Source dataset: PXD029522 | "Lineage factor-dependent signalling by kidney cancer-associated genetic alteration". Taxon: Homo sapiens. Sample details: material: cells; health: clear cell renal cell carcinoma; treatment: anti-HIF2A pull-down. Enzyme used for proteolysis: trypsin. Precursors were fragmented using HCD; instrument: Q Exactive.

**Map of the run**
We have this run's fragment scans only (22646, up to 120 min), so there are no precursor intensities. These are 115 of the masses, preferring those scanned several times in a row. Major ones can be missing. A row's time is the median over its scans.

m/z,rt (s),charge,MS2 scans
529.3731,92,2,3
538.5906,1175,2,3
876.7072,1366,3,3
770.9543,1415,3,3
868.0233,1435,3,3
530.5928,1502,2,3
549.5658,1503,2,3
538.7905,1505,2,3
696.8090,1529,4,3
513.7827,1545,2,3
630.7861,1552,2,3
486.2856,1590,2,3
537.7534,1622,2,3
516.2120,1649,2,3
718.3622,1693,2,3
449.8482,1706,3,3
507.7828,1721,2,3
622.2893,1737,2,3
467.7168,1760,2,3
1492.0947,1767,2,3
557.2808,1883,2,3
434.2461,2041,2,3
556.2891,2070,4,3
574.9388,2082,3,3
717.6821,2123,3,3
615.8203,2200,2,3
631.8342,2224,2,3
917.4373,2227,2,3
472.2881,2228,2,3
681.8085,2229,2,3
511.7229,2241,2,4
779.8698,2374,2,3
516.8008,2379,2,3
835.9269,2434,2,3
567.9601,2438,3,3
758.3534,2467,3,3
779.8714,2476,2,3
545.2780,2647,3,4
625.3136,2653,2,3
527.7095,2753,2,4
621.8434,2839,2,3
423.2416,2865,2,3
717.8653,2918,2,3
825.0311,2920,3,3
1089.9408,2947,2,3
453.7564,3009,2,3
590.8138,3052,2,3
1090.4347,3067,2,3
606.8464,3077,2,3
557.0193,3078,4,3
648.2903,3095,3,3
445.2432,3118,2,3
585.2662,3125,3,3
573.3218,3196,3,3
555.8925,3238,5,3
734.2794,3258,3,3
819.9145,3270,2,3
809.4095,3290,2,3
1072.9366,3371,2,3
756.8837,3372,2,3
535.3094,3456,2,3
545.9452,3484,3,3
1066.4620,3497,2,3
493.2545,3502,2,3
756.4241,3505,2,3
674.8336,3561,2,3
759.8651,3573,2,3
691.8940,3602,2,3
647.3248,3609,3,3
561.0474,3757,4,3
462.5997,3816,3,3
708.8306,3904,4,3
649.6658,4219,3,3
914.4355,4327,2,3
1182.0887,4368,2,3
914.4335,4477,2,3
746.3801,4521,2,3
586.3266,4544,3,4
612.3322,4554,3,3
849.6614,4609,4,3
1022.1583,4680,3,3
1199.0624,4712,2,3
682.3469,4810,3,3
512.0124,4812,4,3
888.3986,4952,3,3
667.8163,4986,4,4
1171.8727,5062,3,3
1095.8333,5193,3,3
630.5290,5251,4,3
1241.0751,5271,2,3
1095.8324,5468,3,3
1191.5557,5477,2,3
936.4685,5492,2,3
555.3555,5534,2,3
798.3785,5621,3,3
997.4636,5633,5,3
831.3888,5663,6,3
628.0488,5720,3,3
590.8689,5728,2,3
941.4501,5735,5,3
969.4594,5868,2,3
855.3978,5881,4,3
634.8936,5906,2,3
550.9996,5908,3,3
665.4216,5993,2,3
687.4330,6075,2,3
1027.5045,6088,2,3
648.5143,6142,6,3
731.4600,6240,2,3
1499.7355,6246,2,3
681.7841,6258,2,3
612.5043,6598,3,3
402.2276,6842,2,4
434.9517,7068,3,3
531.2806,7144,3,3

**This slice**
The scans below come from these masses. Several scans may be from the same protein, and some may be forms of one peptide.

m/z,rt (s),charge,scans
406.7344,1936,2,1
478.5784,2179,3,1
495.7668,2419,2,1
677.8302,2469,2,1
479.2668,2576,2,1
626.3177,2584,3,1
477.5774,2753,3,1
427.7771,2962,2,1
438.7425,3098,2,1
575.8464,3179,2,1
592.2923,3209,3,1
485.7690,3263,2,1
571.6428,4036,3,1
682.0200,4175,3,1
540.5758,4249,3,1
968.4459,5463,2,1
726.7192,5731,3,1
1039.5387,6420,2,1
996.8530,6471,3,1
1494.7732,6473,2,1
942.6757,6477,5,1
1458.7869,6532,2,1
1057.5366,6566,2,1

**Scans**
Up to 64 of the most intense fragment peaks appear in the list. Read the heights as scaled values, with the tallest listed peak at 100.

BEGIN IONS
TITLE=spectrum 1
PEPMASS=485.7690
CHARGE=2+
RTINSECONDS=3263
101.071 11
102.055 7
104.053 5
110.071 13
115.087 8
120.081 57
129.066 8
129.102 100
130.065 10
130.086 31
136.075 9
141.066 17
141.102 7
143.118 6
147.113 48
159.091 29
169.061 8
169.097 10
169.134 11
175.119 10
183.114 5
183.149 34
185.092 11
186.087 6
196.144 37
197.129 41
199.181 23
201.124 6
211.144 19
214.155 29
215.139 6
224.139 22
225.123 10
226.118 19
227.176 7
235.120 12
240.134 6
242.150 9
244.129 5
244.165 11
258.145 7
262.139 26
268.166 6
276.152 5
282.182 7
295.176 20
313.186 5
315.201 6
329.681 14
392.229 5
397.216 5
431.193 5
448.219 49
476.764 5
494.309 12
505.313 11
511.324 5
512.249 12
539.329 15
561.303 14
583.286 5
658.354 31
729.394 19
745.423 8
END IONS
Putative IDs:
1) QLAPIWDK	99%
Protein: Protein disulfide-isomerase (P4HB, P07237)
Labelled peaks: 129.10 is y1-H2O+, 448.22 is y3+, 147.11 is y1+, 130.09 is y1-NH3+, 658.35 is y5+, 159.09 is W immonium, 214.16 is a2+, 262.14 is y2+, 224.14 is b2-H2O+, 295.18 is b3-H2O+, 729.39 is y6+, 329.68 is y5++, 561.30 is y4+, 512.25 is int. PIWD, 505.31 is b5-H2O+, 101.07 is a1+, 225.12 is b2-NH3+, 242.15 is b2+, 282.18 is int. LAP, 392.23 is b4-H2O+, 476.76 is p-H2O++, 313.19 is b3+, 244.13 is y2-H2O+, 431.19 is y3-NH3+

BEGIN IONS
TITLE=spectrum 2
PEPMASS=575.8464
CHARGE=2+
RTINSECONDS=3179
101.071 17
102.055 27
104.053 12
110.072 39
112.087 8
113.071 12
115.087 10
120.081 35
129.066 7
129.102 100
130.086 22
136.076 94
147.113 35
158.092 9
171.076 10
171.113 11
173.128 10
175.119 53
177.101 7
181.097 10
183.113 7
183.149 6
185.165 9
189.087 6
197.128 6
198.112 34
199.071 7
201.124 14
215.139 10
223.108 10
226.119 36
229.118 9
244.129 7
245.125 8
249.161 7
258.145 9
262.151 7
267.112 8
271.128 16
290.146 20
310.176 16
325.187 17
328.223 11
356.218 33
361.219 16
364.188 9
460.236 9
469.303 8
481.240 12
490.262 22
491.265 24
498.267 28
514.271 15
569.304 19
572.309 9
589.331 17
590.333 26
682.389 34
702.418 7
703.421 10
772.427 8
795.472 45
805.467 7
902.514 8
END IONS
Putative IDs:
1) LLELEKHIR	70%
Protein: 3-keto-steroid reductase/17-beta-hydroxysteroid dehydrogenase 7 (HSD17B7, P56937), if the peptide is right
Labelled peaks: 175.12 is y1+, 795.47 is y6+, 110.07 is H immonium, 682.39 is y5+, 356.22 is b3+, 102.06 is E immonium, 328.22 is a3+, 158.09 is y1-NH3+, 469.30 is b4+, 112.09 is R-NH3 immonium

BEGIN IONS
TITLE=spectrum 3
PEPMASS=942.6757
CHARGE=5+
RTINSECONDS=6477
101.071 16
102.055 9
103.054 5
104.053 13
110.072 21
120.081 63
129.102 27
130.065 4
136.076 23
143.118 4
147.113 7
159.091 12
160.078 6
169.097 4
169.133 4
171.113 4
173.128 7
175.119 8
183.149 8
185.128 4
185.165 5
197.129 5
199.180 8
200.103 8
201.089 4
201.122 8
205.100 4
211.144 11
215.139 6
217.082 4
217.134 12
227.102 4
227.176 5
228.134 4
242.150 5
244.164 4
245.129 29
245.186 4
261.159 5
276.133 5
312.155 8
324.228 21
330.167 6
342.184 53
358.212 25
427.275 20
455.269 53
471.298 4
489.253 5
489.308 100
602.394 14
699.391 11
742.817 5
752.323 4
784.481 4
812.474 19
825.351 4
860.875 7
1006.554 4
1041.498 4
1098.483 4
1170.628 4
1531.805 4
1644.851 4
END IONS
Putative IDs:
1) PEEVHHGEEEVETFAFQAEIAQLMSLIINTFYSNKEIFLR	60%
Protein: Heat shock protein HSP 90-beta (HSP90AB1, P08238), if the peptide is right
Labelled peaks: 120.08 is F immonium, 136.08 is Y immonium, 110.07 is H immonium, 101.07 is Q immonium, 104.05 is M immonium, 102.06 is E immonium, 175.12 is y1+, 312.16 is int. VET-H2O, 860.88 is b15++, 330.17 is int. VET, 742.82 is b13-H2O++, 1531.81 is y12+, 1098.48 is b19++, 1644.85 is y13+, 825.35 is b14++, 227.10 is b2+, 1006.55 is y8+

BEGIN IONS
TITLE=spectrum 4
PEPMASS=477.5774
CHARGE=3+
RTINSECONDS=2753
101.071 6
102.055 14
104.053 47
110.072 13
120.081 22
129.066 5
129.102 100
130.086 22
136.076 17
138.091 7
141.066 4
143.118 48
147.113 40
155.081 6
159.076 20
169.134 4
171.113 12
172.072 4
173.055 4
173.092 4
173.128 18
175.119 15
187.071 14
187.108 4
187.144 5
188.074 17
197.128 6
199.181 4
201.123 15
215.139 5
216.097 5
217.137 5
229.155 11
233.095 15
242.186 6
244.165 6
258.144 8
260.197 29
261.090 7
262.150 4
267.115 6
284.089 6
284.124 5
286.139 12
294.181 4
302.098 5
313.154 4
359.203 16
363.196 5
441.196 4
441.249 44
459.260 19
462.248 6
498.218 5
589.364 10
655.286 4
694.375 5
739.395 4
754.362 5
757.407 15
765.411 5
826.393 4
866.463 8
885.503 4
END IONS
Putative IDs:
1) MEGDLKGPEVDIK	85%
Protein: Neuroblast differentiation-associated protein AHNAK (AHNAK, Q09666)
Labelled peaks: 129.10 is y1-H2O+, 104.05 is M immonium, 147.11 is y1+, 260.20 is y2+, 130.09 is y1-NH3+, 757.41 is y7+, 233.10 is a2+, 102.06 is E immonium, 286.14 is int. GDL, 261.09 is b2+, 242.19 is y2-H2O+, 284.09 is int. EGD-H2O, 302.10 is int. EGD, 284.12 is int. GPE, 739.40 is y7-H2O+, 441.20 is int. PEVD, 885.50 is y8+

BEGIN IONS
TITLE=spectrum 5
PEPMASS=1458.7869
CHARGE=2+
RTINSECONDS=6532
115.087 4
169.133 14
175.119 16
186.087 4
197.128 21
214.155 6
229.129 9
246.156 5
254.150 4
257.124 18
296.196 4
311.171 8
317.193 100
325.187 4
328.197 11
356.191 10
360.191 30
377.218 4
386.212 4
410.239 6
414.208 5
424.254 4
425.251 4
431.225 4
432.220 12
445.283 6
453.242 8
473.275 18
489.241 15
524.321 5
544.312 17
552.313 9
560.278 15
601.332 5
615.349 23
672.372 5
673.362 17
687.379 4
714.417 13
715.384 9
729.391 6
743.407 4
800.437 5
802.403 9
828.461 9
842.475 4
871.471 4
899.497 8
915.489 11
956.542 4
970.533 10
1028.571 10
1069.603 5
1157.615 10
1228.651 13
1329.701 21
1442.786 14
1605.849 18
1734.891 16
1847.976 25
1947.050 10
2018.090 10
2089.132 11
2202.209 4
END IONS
Putative IDs:
1) VGAGAPVYLAAVLEYLTAEILELAGN(deam)AAR	99%
Protein: Histone H2AX (H2AX, P16104) (or a close relative)
Labelled peaks: 317.19 is y3+, 360.19 is int. PVY, 1847.98 is y17+, 615.35 is int. PVYLAA, 197.13 is int. PV, 1329.70 is y13+, 257.12 is int. GAGA, 1605.85 is y15+, 473.28 is int. PVYL, 673.36 is y7+, 544.31 is int. PVYLA, 175.12 is y1+, 1734.89 is y16+, 489.24 is y5+, 560.28 is y6+, 1442.79 is y14+, 169.13 is int. PV-CO, 1228.65 is y12+, 432.22 is y4+, 915.49 is y9+, 2089.13 is y20+, 328.20 is a5+, 1947.05 is y18+, 2018.09 is y19+, 356.19 is b5+, 1028.57 is y10+, 1157.62 is y11+, 970.53 is b11+, 229.13 is y2-NH3+, 802.40 is y8+, 552.31 is b7+, 828.46 is b9+, 899.50 is b10+, 453.24 is b6+, 246.16 is y2+, 1069.60 is b12+, 414.21 is y4-H2O+, 524.32 is a7+, 2202.21 is y21+, 186.09 is int. GAG, 325.19 is int. GAPV, 425.25 is a6+

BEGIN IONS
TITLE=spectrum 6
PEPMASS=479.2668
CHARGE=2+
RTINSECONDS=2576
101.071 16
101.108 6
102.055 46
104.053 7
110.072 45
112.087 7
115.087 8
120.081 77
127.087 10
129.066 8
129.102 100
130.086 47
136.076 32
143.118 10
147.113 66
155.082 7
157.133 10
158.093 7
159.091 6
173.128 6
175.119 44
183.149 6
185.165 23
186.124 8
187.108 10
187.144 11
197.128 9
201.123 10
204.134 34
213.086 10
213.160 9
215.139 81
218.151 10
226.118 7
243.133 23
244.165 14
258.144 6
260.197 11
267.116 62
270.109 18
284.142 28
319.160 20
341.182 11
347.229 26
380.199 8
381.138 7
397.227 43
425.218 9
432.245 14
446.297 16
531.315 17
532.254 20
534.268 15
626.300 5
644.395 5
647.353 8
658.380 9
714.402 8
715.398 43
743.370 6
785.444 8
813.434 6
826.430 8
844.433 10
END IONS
Putative IDs:
1) LEGPDVSLK	99%
Protein: Neuroblast differentiation-associated protein AHNAK (AHNAK, Q09666)
Labelled peaks: 129.10 is y1-H2O+, 215.14 is a2+, 147.11 is y1+, 130.09 is y1-NH3+, 102.06 is E immonium, 715.40 is y7+, 347.23 is y3+, 243.13 is b2+, 270.11 is int. GPD, 446.30 is y4+, 260.20 is y2+, 844.43 is y8+, 658.38 is y6+, 826.43 is y8-H2O+, 101.11 is K immonium

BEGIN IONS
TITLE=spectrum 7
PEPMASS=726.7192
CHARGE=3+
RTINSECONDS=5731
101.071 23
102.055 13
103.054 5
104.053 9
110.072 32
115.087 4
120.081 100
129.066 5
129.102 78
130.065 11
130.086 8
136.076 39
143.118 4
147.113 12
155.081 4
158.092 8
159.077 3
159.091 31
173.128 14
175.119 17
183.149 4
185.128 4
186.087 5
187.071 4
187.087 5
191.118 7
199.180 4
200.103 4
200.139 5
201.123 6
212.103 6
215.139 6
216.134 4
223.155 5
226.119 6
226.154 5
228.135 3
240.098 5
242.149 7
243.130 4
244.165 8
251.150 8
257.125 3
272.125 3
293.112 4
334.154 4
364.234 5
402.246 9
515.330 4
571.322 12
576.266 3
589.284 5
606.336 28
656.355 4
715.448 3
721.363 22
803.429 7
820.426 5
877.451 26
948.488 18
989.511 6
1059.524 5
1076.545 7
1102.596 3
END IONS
Putative IDs:
1) VKDALEFWLQAGVDGFQVR	99%
Protein: Amino acid transporter heavy chain SLC3A2 (SLC3A2, P08195)
Labelled peaks: 120.08 is F immonium, 159.09 is W immonium, 606.34 is y5+, 877.45 is y8+, 101.07 is Q immonium, 721.36 is y6+, 948.49 is y9+, 175.12 is y1+, 102.06 is E immonium, 402.25 is y3+, 158.09 is y1-NH3+, 242.15 is int. LQ, 1076.55 is y10+, 803.43 is b7+, 989.51 is b8+, 1059.52 is y10-NH3+, 129.07 is int. AG, 200.14 is int. QV-CO, 820.43 is y7+, 334.15 is int. FW, 185.13 is int. AL, 656.36 is b6+, 200.10 is int. QA, 187.07 is int. DA, 272.13 is int. GVD, 228.14 is int. QV, 159.08 is int. DA-CO, 1102.60 is b9+, 257.13 is int. QAG

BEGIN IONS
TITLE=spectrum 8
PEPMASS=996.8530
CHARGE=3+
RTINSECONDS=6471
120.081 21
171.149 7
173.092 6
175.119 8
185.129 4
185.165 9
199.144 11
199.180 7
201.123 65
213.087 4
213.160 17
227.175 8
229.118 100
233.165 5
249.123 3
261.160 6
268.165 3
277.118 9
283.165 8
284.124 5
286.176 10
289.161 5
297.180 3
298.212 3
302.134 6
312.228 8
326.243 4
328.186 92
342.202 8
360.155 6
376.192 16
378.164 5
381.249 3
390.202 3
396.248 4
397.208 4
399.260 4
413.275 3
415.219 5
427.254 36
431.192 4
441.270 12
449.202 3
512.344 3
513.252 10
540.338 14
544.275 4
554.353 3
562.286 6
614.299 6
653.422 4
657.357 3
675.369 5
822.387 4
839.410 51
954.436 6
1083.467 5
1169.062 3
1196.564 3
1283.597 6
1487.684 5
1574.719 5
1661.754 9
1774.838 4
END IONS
Putative IDs:
1) DLVVLLFETALLSSGFSLEDPQTHSNR	99%
Protein: Heat shock protein HSP 90-beta (HSP90AB1, P08238)
Labelled peaks: 229.12 is b2+, 328.19 is b3+, 201.12 is a2+, 839.41 is y7+, 427.25 is b4+, 120.08 is F immonium, 213.16 is int. LV, 376.19 is y3+, 540.34 is b5+, 199.14 is int. VV, 513.25 is y4+, 286.18 is int. TAL, 277.12 is int. FE, 1661.75 is y15+, 185.17 is int. LV-CO, 312.23 is int. LVV, 227.18 is int. LL, 175.12 is y1+, 199.18 is int. LL-CO, 171.15 is int. VV-CO, 302.13 is int. ETA, 173.09 is int. TA, 954.44 is y8+, 1283.60 is y11+, 614.30 is y5+, 360.16 is int. FET-H2O, 261.16 is int. LF, 378.16 is int. FET, 289.16 is y2+, 284.12 is int. ETA-H2O, 233.17 is int. LF-CO, 1574.72 is y14+, 1487.68 is y13+, 415.22 is int. ETAL, 185.13 is int. AL, 399.26 is a4+, 326.24 is int. VLL, 1774.84 is y16+, 653.42 is b6+, 213.09 is int. DP, 822.39 is y7-NH3+, 449.20 is int. FETA, 1196.56 is y10+, 268.17 is int. TAL-H2O, 512.34 is a5+, 390.20 is int. LFE, 249.12 is int. FE-CO, 298.21 is int. ALL

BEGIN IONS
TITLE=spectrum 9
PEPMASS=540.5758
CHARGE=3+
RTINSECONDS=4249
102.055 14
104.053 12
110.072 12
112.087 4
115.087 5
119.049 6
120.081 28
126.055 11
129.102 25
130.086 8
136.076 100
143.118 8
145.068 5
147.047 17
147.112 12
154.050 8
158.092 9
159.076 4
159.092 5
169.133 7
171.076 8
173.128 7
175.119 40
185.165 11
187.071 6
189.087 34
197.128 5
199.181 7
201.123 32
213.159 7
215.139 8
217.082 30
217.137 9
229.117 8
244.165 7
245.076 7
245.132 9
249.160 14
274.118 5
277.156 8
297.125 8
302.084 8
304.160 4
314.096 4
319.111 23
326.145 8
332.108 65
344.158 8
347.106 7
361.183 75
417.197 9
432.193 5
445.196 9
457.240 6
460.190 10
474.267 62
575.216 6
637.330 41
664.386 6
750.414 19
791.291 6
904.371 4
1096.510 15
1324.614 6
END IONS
Putative IDs:
1) TDDEDFVPSDASPPK	90%
Protein: DNA topoisomerase 2-alpha (TOP2A, P11388)
Labelled peaks: 332.11 is b3+, 189.09 is a2+, 217.08 is b2+, 120.08 is F immonium, 129.10 is y1-H2O+, 102.06 is E immonium, 147.11 is y1+, 130.09 is y1-NH3+, 244.17 is y2+, 314.10 is b3-H2O+

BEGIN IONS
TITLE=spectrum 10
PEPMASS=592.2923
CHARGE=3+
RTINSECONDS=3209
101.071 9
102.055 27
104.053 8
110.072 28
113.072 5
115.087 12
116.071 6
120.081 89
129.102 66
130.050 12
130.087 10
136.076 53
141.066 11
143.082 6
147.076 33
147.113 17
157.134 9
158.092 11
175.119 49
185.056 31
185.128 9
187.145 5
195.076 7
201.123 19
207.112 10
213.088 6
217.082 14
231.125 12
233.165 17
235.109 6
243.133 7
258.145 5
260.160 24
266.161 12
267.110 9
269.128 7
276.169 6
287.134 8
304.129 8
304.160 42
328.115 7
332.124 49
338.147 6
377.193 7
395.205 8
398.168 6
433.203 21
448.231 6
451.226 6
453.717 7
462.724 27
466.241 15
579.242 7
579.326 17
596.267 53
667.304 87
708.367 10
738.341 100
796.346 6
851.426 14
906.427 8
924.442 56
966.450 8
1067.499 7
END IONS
Putative IDs:
1) KHEAIETDIAAYEER	99%
Protein: Spectrin beta chain, non-erythrocytic 1 (SPTBN1, Q01082)
Labelled peaks: 738.34 is y6+, 667.30 is y5+, 924.44 is b8+, 136.08 is Y immonium, 596.27 is y4+, 175.12 is y1+, 304.16 is y2+, 110.07 is H immonium, 102.06 is E immonium, 462.72 is b8++, 433.20 is y3+, 579.33 is b5+, 466.24 is b4+, 217.08 is int. TD, 851.43 is y7+, 266.16 is b2+, 115.09 is int. AA-CO, 158.09 is y1-NH3+, 708.37 is b6+, 207.11 is int. AY-CO, 267.11 is int. HE, 157.13 is int. AI-CO, 185.13 is int. AI, 906.43 is b8-H2O+, 395.21 is b3+, 287.13 is y2-NH3+, 966.45 is y8+, 579.24 is y4-NH3+, 377.19 is b3-H2O+, 453.72 is b8-H2O++, 243.13 is int. IE, 1067.50 is y9+, 235.11 is int. AY, 338.15 is int. HEA, 143.08 is int. AA, 448.23 is b4-H2O+

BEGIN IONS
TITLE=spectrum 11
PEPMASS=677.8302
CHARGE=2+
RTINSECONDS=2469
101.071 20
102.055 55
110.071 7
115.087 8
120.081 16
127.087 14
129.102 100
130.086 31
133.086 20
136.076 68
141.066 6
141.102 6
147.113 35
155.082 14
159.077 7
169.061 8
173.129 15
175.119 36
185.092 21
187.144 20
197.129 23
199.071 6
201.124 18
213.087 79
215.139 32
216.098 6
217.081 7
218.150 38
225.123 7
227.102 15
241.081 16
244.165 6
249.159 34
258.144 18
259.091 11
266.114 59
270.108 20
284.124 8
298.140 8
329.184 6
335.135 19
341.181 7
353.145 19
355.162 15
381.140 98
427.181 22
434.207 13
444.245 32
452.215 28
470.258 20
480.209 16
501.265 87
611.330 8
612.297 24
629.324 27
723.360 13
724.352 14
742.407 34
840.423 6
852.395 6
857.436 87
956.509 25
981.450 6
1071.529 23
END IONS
Putative IDs:
1) EGPDVDLQGPEAK	99%
Protein: Neuroblast differentiation-associated protein AHNAK (AHNAK, Q09666)
Labelled peaks: 129.10 is y1-H2O+, 381.14 is b4-H2O+, 857.44 is y8+, 501.27 is y5+, 213.09 is int. PD, 266.11 is b3-H2O+, 102.06 is a1+, 218.15 is y2+, 147.11 is y1+, 742.41 is y7+, 444.25 is y4+, 130.09 is y1-NH3+, 629.32 is y6+, 956.51 is y9+, 612.30 is y6-NH3+, 1071.53 is y10+, 427.18 is int. PDVD, 185.09 is int. PD-CO, 270.11 is int. GPD, 101.07 is Q immonium, 201.12 is y2-NH3+, 480.21 is b5-H2O+, 227.10 is int. PE, 355.16 is int. GPEA, 155.08 is int. GP, 127.09 is int. GP-CO, 298.14 is int. PEA, 284.12 is b3+, 169.06 is b2-H2O+, 159.08 is a2+, 329.18 is y3-H2O+

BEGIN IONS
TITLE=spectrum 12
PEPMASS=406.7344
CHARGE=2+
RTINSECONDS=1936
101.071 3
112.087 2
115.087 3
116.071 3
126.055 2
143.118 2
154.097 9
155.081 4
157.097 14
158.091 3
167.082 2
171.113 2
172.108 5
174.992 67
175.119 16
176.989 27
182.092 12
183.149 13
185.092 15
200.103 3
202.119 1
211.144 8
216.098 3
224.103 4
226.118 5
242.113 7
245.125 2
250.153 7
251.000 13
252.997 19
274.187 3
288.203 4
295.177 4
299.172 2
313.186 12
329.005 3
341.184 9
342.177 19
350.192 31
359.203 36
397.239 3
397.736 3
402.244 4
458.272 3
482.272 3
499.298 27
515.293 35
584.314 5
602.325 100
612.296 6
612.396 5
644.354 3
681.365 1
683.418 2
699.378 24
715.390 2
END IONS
Putative IDs:
1) LPSGPSVR	99%
Protein: NADH dehydrogenase [ubiquinone] 1 subunit C1, mitochondrial (NDUFC1, O43677)
Labelled peaks: 602.33 is y6+, 515.29 is y5+, 350.19 is y7++, 699.38 is y7+, 175.12 is y1+, 185.09 is int. PS, 157.10 is int. PS-CO, 183.15 is a2+, 341.18 is y7-H2O++, 211.14 is b2+, 242.11 is int. PSG, 584.31 is y6-H2O+, 224.10 is int. PSG-H2O, 155.08 is int. GP, 158.09 is y1-NH3+, 458.27 is y4+, 274.19 is y2+, 167.08 is int. PS-H2O, 112.09 is R-NH3 immonium, 681.37 is y7-H2O+

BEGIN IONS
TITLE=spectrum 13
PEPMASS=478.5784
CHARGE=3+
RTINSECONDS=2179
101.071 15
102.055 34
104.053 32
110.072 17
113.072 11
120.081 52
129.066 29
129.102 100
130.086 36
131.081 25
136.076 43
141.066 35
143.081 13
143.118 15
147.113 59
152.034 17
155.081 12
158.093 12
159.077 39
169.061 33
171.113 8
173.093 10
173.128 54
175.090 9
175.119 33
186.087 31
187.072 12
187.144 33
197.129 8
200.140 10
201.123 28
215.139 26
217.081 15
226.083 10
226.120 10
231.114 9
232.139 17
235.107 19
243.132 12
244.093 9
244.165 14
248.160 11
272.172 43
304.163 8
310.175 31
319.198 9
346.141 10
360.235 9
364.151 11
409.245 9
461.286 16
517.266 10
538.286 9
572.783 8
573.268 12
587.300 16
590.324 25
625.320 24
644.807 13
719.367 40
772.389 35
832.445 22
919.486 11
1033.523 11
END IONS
Putative IDs:
1) ASLENSLEETKGR	99%
Protein: Keratin, type I cytoskeletal 14 (KRT14, P02533) (or a close relative), a common contaminant
Labelled peaks: 719.37 is y6+, 159.08 is b2+, 141.07 is b2-H2O+, 102.06 is E immonium, 175.12 is y1+, 131.08 is a2+, 590.32 is y5+, 832.45 is y7+, 232.14 is y2+, 461.29 is y4+, 244.17 is a3+, 573.27 is y10-NH3++, 158.09 is y1-NH3+, 1033.52 is y9+, 919.49 is y8+, 517.27 is y9++, 360.24 is y3+, 572.78 is y10-H2O++

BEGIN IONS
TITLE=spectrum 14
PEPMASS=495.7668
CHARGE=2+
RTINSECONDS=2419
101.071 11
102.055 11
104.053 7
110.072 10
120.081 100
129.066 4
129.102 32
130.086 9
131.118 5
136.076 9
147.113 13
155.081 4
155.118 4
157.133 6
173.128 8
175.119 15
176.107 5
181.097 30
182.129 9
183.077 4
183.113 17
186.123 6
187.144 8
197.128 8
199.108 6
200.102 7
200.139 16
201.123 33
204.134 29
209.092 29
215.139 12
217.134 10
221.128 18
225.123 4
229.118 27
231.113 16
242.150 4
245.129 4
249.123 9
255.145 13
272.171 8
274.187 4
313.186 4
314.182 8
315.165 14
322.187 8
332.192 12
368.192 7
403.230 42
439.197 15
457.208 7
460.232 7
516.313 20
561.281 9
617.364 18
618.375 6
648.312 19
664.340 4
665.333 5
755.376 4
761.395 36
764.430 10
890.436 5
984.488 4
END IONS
Putative IDs:
1) EPFTIAQGK	99%
Protein: Protein DEK (DEK, P35659)
Labelled peaks: 120.08 is F immonium, 403.23 is y4+, 129.10 is y1-H2O+, 204.13 is y2+, 209.09 is b2-H2O+, 516.31 is y5+, 617.36 is y6+, 315.17 is y3-NH3+, 147.11 is y1+, 332.19 is y3+, 101.07 is Q immonium, 102.06 is a1+, 764.43 is y7+, 130.09 is y1-NH3+, 314.18 is y3-H2O+, 457.21 is b4-H2O+, 199.11 is a2+, 186.12 is y2-H2O+, 313.19 is int. IAQ

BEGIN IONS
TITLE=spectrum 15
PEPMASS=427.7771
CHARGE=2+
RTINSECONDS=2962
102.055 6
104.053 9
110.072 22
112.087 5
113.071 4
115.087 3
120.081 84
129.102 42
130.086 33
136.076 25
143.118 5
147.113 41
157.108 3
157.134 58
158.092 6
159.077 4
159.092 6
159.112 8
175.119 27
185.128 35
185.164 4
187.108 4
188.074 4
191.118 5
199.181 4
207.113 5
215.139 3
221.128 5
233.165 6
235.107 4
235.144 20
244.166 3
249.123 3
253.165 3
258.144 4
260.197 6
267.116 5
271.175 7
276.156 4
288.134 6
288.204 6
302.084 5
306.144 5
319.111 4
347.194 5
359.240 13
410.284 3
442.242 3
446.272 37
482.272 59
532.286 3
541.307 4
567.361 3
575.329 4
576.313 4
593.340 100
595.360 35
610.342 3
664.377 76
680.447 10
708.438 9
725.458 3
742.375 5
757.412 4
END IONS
Putative IDs:
1) RLPDLIK	90%
Protein: Glutamine--fructose-6-phosphate aminotransferase [isomerizing] 1 (GFPT1, Q06210)
Labelled peaks: 482.27 is b4+, 129.10 is y1-H2O+, 147.11 is y1+, 595.36 is b5+, 130.09 is y1-NH3+, 680.45 is a6+, 708.44 is b6+, 260.20 is y2+, 112.09 is R-NH3 immonium, 253.17 is b2-NH3+, 567.36 is a5+

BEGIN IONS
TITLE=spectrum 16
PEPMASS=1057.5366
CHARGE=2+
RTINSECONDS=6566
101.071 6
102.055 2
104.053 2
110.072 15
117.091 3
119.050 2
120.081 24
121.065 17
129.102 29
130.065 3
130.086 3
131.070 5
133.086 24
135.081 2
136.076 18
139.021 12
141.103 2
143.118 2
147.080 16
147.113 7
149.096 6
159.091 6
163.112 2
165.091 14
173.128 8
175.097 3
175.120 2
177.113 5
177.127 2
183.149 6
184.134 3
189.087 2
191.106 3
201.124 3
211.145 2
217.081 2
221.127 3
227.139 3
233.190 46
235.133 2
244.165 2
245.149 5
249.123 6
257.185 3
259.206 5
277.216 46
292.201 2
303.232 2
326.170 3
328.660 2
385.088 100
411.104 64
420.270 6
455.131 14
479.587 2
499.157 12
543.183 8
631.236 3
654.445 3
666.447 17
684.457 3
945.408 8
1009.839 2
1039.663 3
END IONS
Putative IDs: unidentified

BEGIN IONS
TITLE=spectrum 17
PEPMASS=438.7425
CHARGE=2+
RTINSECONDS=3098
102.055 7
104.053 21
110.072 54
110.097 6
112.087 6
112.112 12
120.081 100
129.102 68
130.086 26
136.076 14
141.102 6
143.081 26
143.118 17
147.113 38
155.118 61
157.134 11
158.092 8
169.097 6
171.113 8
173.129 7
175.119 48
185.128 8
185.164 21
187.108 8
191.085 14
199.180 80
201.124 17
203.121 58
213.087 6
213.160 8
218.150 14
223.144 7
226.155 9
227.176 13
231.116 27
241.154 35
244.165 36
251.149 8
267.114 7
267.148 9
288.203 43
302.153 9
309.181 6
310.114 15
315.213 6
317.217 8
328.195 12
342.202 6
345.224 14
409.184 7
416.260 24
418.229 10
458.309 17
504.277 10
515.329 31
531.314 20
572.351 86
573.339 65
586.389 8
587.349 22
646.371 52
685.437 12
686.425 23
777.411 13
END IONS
Putative IDs:
1) VMMVALGR	99%
Protein: mRNA turnover protein 4 homolog (MRTO4, Q9UKD2)
Labelled peaks: 203.12 is a2+, 646.37 is y6+, 175.12 is y1+, 515.33 is y5+, 231.12 is b2+, 416.26 is y4+, 104.05 is M immonium, 345.22 is y3+, 777.41 is y7+, 328.20 is y3-NH3+, 302.15 is int. MVA, 158.09 is y1-NH3+, 112.09 is R-NH3 immonium

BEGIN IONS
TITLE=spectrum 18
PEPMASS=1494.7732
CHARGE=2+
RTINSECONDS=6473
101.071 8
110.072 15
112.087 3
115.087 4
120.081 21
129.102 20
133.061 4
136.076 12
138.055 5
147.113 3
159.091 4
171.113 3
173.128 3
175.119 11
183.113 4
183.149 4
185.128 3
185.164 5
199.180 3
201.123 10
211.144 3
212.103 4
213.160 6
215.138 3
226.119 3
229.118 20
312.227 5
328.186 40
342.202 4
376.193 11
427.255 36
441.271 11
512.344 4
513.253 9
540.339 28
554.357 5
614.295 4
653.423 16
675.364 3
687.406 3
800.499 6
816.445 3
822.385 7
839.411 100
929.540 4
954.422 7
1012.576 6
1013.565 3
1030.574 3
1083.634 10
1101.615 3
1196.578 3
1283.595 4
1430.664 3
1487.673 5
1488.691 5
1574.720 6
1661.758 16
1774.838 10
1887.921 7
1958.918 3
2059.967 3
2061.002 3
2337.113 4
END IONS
Same neutral mass as scan 8, in a different charge state and at about the same time. The peaks in common include scan 8's y5+, y7+, y10+, y11+, y13+, y14+, y15+ and y16+.
Putative IDs:
1) DLVVLLFETALLSSGFSLEDPQTHSNR	99%
Protein: Heat shock protein HSP 90-beta (HSP90AB1, P08238)
Labelled peaks: 839.41 is y7+, 328.19 is b3+, 427.26 is b4+, 540.34 is b5+, 120.08 is F immonium, 229.12 is b2+, 653.42 is b6+, 1661.76 is y15+, 110.07 is H immonium, 376.19 is y3+, 175.12 is y1+, 201.12 is a2+, 1774.84 is y16+, 513.25 is y4+, 101.07 is Q immonium, 822.39 is y7-NH3+, 1887.92 is y17+, 213.16 is int. LV, 1012.58 is b9-H2O+, 1574.72 is y14+, 800.50 is b7+, 185.16 is int. LV-CO, 312.23 is int. LVV, 1487.67 is y13+, 929.54 is b8+, 614.30 is y5+, 1283.60 is y11+, 512.34 is a5+, 226.12 is int. PQ, 185.13 is int. AL, 1101.62 is b10+, 112.09 is R-NH3 immonium, 1196.58 is y10+, 1430.66 is y12+, 1030.57 is b9+

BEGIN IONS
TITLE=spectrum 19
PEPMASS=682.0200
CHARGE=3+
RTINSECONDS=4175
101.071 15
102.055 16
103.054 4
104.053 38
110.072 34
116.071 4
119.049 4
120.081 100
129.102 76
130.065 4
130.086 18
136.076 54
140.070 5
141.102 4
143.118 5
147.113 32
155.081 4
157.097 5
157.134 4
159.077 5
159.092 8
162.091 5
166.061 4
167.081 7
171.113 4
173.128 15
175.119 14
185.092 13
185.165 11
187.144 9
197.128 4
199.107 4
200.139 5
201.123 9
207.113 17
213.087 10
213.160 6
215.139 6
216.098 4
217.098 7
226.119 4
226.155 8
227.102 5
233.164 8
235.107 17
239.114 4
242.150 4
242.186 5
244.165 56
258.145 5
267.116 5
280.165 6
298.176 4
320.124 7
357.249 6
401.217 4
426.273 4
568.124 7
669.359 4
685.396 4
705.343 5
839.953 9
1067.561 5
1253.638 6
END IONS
Putative IDs:
1) FSMPSLKGEGPEVDVNLPK	90%
Protein: Neuroblast differentiation-associated protein AHNAK (AHNAK, Q09666)
Labelled peaks: 120.08 is F immonium, 129.10 is y1-H2O+, 244.17 is y2+, 104.05 is M immonium, 147.11 is y1+, 130.09 is y1-NH3+, 235.11 is b2+, 207.11 is a2+, 102.06 is E immonium, 173.13 is int. SL-CO, 185.09 is int. PS, 201.12 is int. SL, 839.95 is y16++, 226.16 is y2-H2O+, 217.10 is b2-H2O+, 167.08 is int. PS-H2O, 1253.64 is y12+, 357.25 is y3+, 280.17 is int. PSL-H2O, 157.10 is int. PS-CO, 242.19 is int. LK, 227.10 is int. PE, 298.18 is int. PSL, 155.08 is int. GP, 199.11 is int. PE-CO, 426.27 is int. PSLK

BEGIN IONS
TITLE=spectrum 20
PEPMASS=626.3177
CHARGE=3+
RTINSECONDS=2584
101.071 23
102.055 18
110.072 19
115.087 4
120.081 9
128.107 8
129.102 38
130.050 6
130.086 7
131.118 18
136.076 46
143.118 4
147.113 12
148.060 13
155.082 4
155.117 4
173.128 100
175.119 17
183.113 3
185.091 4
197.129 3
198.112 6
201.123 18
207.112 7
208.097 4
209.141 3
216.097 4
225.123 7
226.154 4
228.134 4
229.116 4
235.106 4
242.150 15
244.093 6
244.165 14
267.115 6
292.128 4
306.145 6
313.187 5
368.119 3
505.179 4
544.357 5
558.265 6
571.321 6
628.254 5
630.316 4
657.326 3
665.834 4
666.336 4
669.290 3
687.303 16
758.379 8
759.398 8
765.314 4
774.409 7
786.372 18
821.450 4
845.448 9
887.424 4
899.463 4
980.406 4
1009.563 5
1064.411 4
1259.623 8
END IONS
Putative IDs:
1) LQAAYAGDK(glut)ADDIQKR	85%
Protein: Spectrin beta chain, non-erythrocytic 1 (SPTBN1, Q01082)
Labelled peaks: 136.08 is Y immonium, 101.07 is Q immonium, 175.12 is y1+, 242.15 is b2+, 845.45 is y7+, 1259.62 is y10+, 225.12 is b2-NH3+, 774.41 is y6+, 244.09 is int. AGD, 306.15 is int. AAY, 544.36 is y4+, 313.19 is b3+, 666.34 is y11++ iso1, 630.32 is y10++, 292.13 is int. YAG, 665.83 is y11++

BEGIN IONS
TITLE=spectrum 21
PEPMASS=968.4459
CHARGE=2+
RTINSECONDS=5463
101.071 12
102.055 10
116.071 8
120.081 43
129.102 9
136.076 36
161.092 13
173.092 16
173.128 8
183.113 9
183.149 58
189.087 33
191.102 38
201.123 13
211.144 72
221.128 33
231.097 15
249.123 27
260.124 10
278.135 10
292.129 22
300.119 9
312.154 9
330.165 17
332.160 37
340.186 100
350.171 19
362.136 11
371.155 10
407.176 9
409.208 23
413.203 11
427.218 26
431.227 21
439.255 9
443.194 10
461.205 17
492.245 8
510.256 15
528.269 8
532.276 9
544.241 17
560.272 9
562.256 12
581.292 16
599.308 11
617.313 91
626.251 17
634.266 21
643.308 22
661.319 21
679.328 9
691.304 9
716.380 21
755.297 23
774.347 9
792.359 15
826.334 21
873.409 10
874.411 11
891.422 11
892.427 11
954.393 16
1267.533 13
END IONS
Putative IDs: unassigned

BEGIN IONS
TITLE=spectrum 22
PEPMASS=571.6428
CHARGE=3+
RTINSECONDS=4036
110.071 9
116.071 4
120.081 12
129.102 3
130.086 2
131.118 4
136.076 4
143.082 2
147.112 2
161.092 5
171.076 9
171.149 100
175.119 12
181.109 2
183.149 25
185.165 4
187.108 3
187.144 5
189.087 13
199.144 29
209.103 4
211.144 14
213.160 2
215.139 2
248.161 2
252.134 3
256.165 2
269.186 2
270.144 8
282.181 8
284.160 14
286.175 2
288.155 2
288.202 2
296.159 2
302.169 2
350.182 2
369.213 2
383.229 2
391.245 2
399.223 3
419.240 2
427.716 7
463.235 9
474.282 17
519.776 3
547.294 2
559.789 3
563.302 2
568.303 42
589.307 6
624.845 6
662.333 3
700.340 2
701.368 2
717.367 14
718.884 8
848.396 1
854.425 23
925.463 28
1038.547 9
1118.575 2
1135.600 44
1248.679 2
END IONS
Putative IDs:
1) HALMSGTRAWKWLR	90%
Protein: Putative macrophage stimulating 1-like protein (MST1L, Q2TV78)
Labelled peaks: 925.46 is b9+, 854.43 is b8+, 474.28 is y3+, 175.12 is y1+, 110.07 is H immonium, 463.24 is b9++, 427.72 is b8++, 209.10 is b2+, 288.20 is y2+, 181.11 is a2+

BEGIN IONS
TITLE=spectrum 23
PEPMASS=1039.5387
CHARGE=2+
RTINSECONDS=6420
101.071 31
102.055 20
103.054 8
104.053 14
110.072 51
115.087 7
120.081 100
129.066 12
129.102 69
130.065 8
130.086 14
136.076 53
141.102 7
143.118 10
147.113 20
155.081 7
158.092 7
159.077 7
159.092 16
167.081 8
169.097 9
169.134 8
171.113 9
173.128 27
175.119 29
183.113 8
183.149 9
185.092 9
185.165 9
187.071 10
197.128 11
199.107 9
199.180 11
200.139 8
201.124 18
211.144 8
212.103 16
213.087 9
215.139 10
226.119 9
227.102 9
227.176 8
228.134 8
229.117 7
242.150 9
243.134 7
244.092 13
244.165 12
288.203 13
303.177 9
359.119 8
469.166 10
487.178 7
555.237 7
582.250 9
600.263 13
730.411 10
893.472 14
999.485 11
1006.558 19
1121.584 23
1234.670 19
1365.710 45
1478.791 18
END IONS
Putative IDs:
1) GAGGEDLIMLDIYAIEELR	90%
Protein: Alanine--tRNA ligase, cytoplasmic (AARS1, P49588)
Labelled peaks: 136.08 is Y immonium, 1365.71 is y11+, 101.07 is a2+, 175.12 is y1+, 1121.58 is y9+, 102.06 is E immonium, 1234.67 is y10+, 1006.56 is y8+, 1478.79 is y12+, 104.05 is M immonium, 893.47 is y7+, 288.20 is y2+, 244.09 is int. GGE, 600.26 is b7+, 129.07 is b2+, 469.17 is b6-H2O+, 730.41 is y6+, 582.25 is b7-H2O+, 359.12 is int. GGED, 158.09 is a3+, 487.18 is b6+

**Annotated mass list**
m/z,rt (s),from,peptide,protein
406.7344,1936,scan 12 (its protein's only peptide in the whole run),LPSGPSVR,NDUFC1 (rests on one peptide)
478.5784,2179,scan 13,ASLENSLEETKGR,"KRT14 (or a close relative), a contaminant"
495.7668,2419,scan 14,EPFTIAQGK,DEK
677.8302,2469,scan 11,EGPDVDLQGPEAK,AHNAK
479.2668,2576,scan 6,LEGPDVSLK,AHNAK
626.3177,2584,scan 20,LQAAYAGDK(glut)ADDIQKR,SPTBN1
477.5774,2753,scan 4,MEGDLKGPEVDIK,AHNAK
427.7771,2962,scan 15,RLPDLIK,GFPT1
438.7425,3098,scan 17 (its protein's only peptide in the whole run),VMMVALGR,MRTO4 (rests on one peptide)
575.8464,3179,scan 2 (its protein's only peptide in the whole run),LLELEKHIR (uncertain),"HSD17B7, if the peptide is right (rests on one peptide)"
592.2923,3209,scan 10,KHEAIETDIAAYEER,SPTBN1
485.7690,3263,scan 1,QLAPIWDK,P4HB
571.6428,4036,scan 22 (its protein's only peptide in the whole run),HALMSGTRAWKWLR,MST1L (rests on one peptide)
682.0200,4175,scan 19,FSMPSLKGEGPEVDVNLPK,AHNAK
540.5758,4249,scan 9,TDDEDFVPSDASPPK,TOP2A
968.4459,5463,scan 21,not assigned,-
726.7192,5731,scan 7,VKDALEFWLQAGVDGFQVR,SLC3A2
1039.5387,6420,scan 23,GAGGEDLIMLDIYAIEELR,AARS1
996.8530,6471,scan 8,DLVVLLFETALLSSGFSLEDPQTHSNR,HSP90AB1
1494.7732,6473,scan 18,DLVVLLFETALLSSGFSLEDPQTHSNR,HSP90AB1
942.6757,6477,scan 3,PEEVHHGEEEVETFAFQAEIAQLMSLIINTFYSNKEIFLR (uncertain),"HSP90AB1, if the peptide is right"
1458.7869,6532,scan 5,VGAGAPVYLAAVLEYLTAEILELAGN(deam)AAR,H2AX (or a close relative)
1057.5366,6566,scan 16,not assigned,-

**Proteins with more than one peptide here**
- Scans 4, 6, 11 and 19: 4 peptides of Neuroblast differentiation-associated protein AHNAK (AHNAK, Q09666). These scans cover residues 1134-1152, 3770-3782, 5218-5230 and 5273-5281 of its 5890 residues.
- Scans 10 and 20: 2 peptides of Spectrin beta chain, non-erythrocytic 1 (SPTBN1, Q01082). These scans cover residues 463-477 and 1870-1885 of its 2364 residues.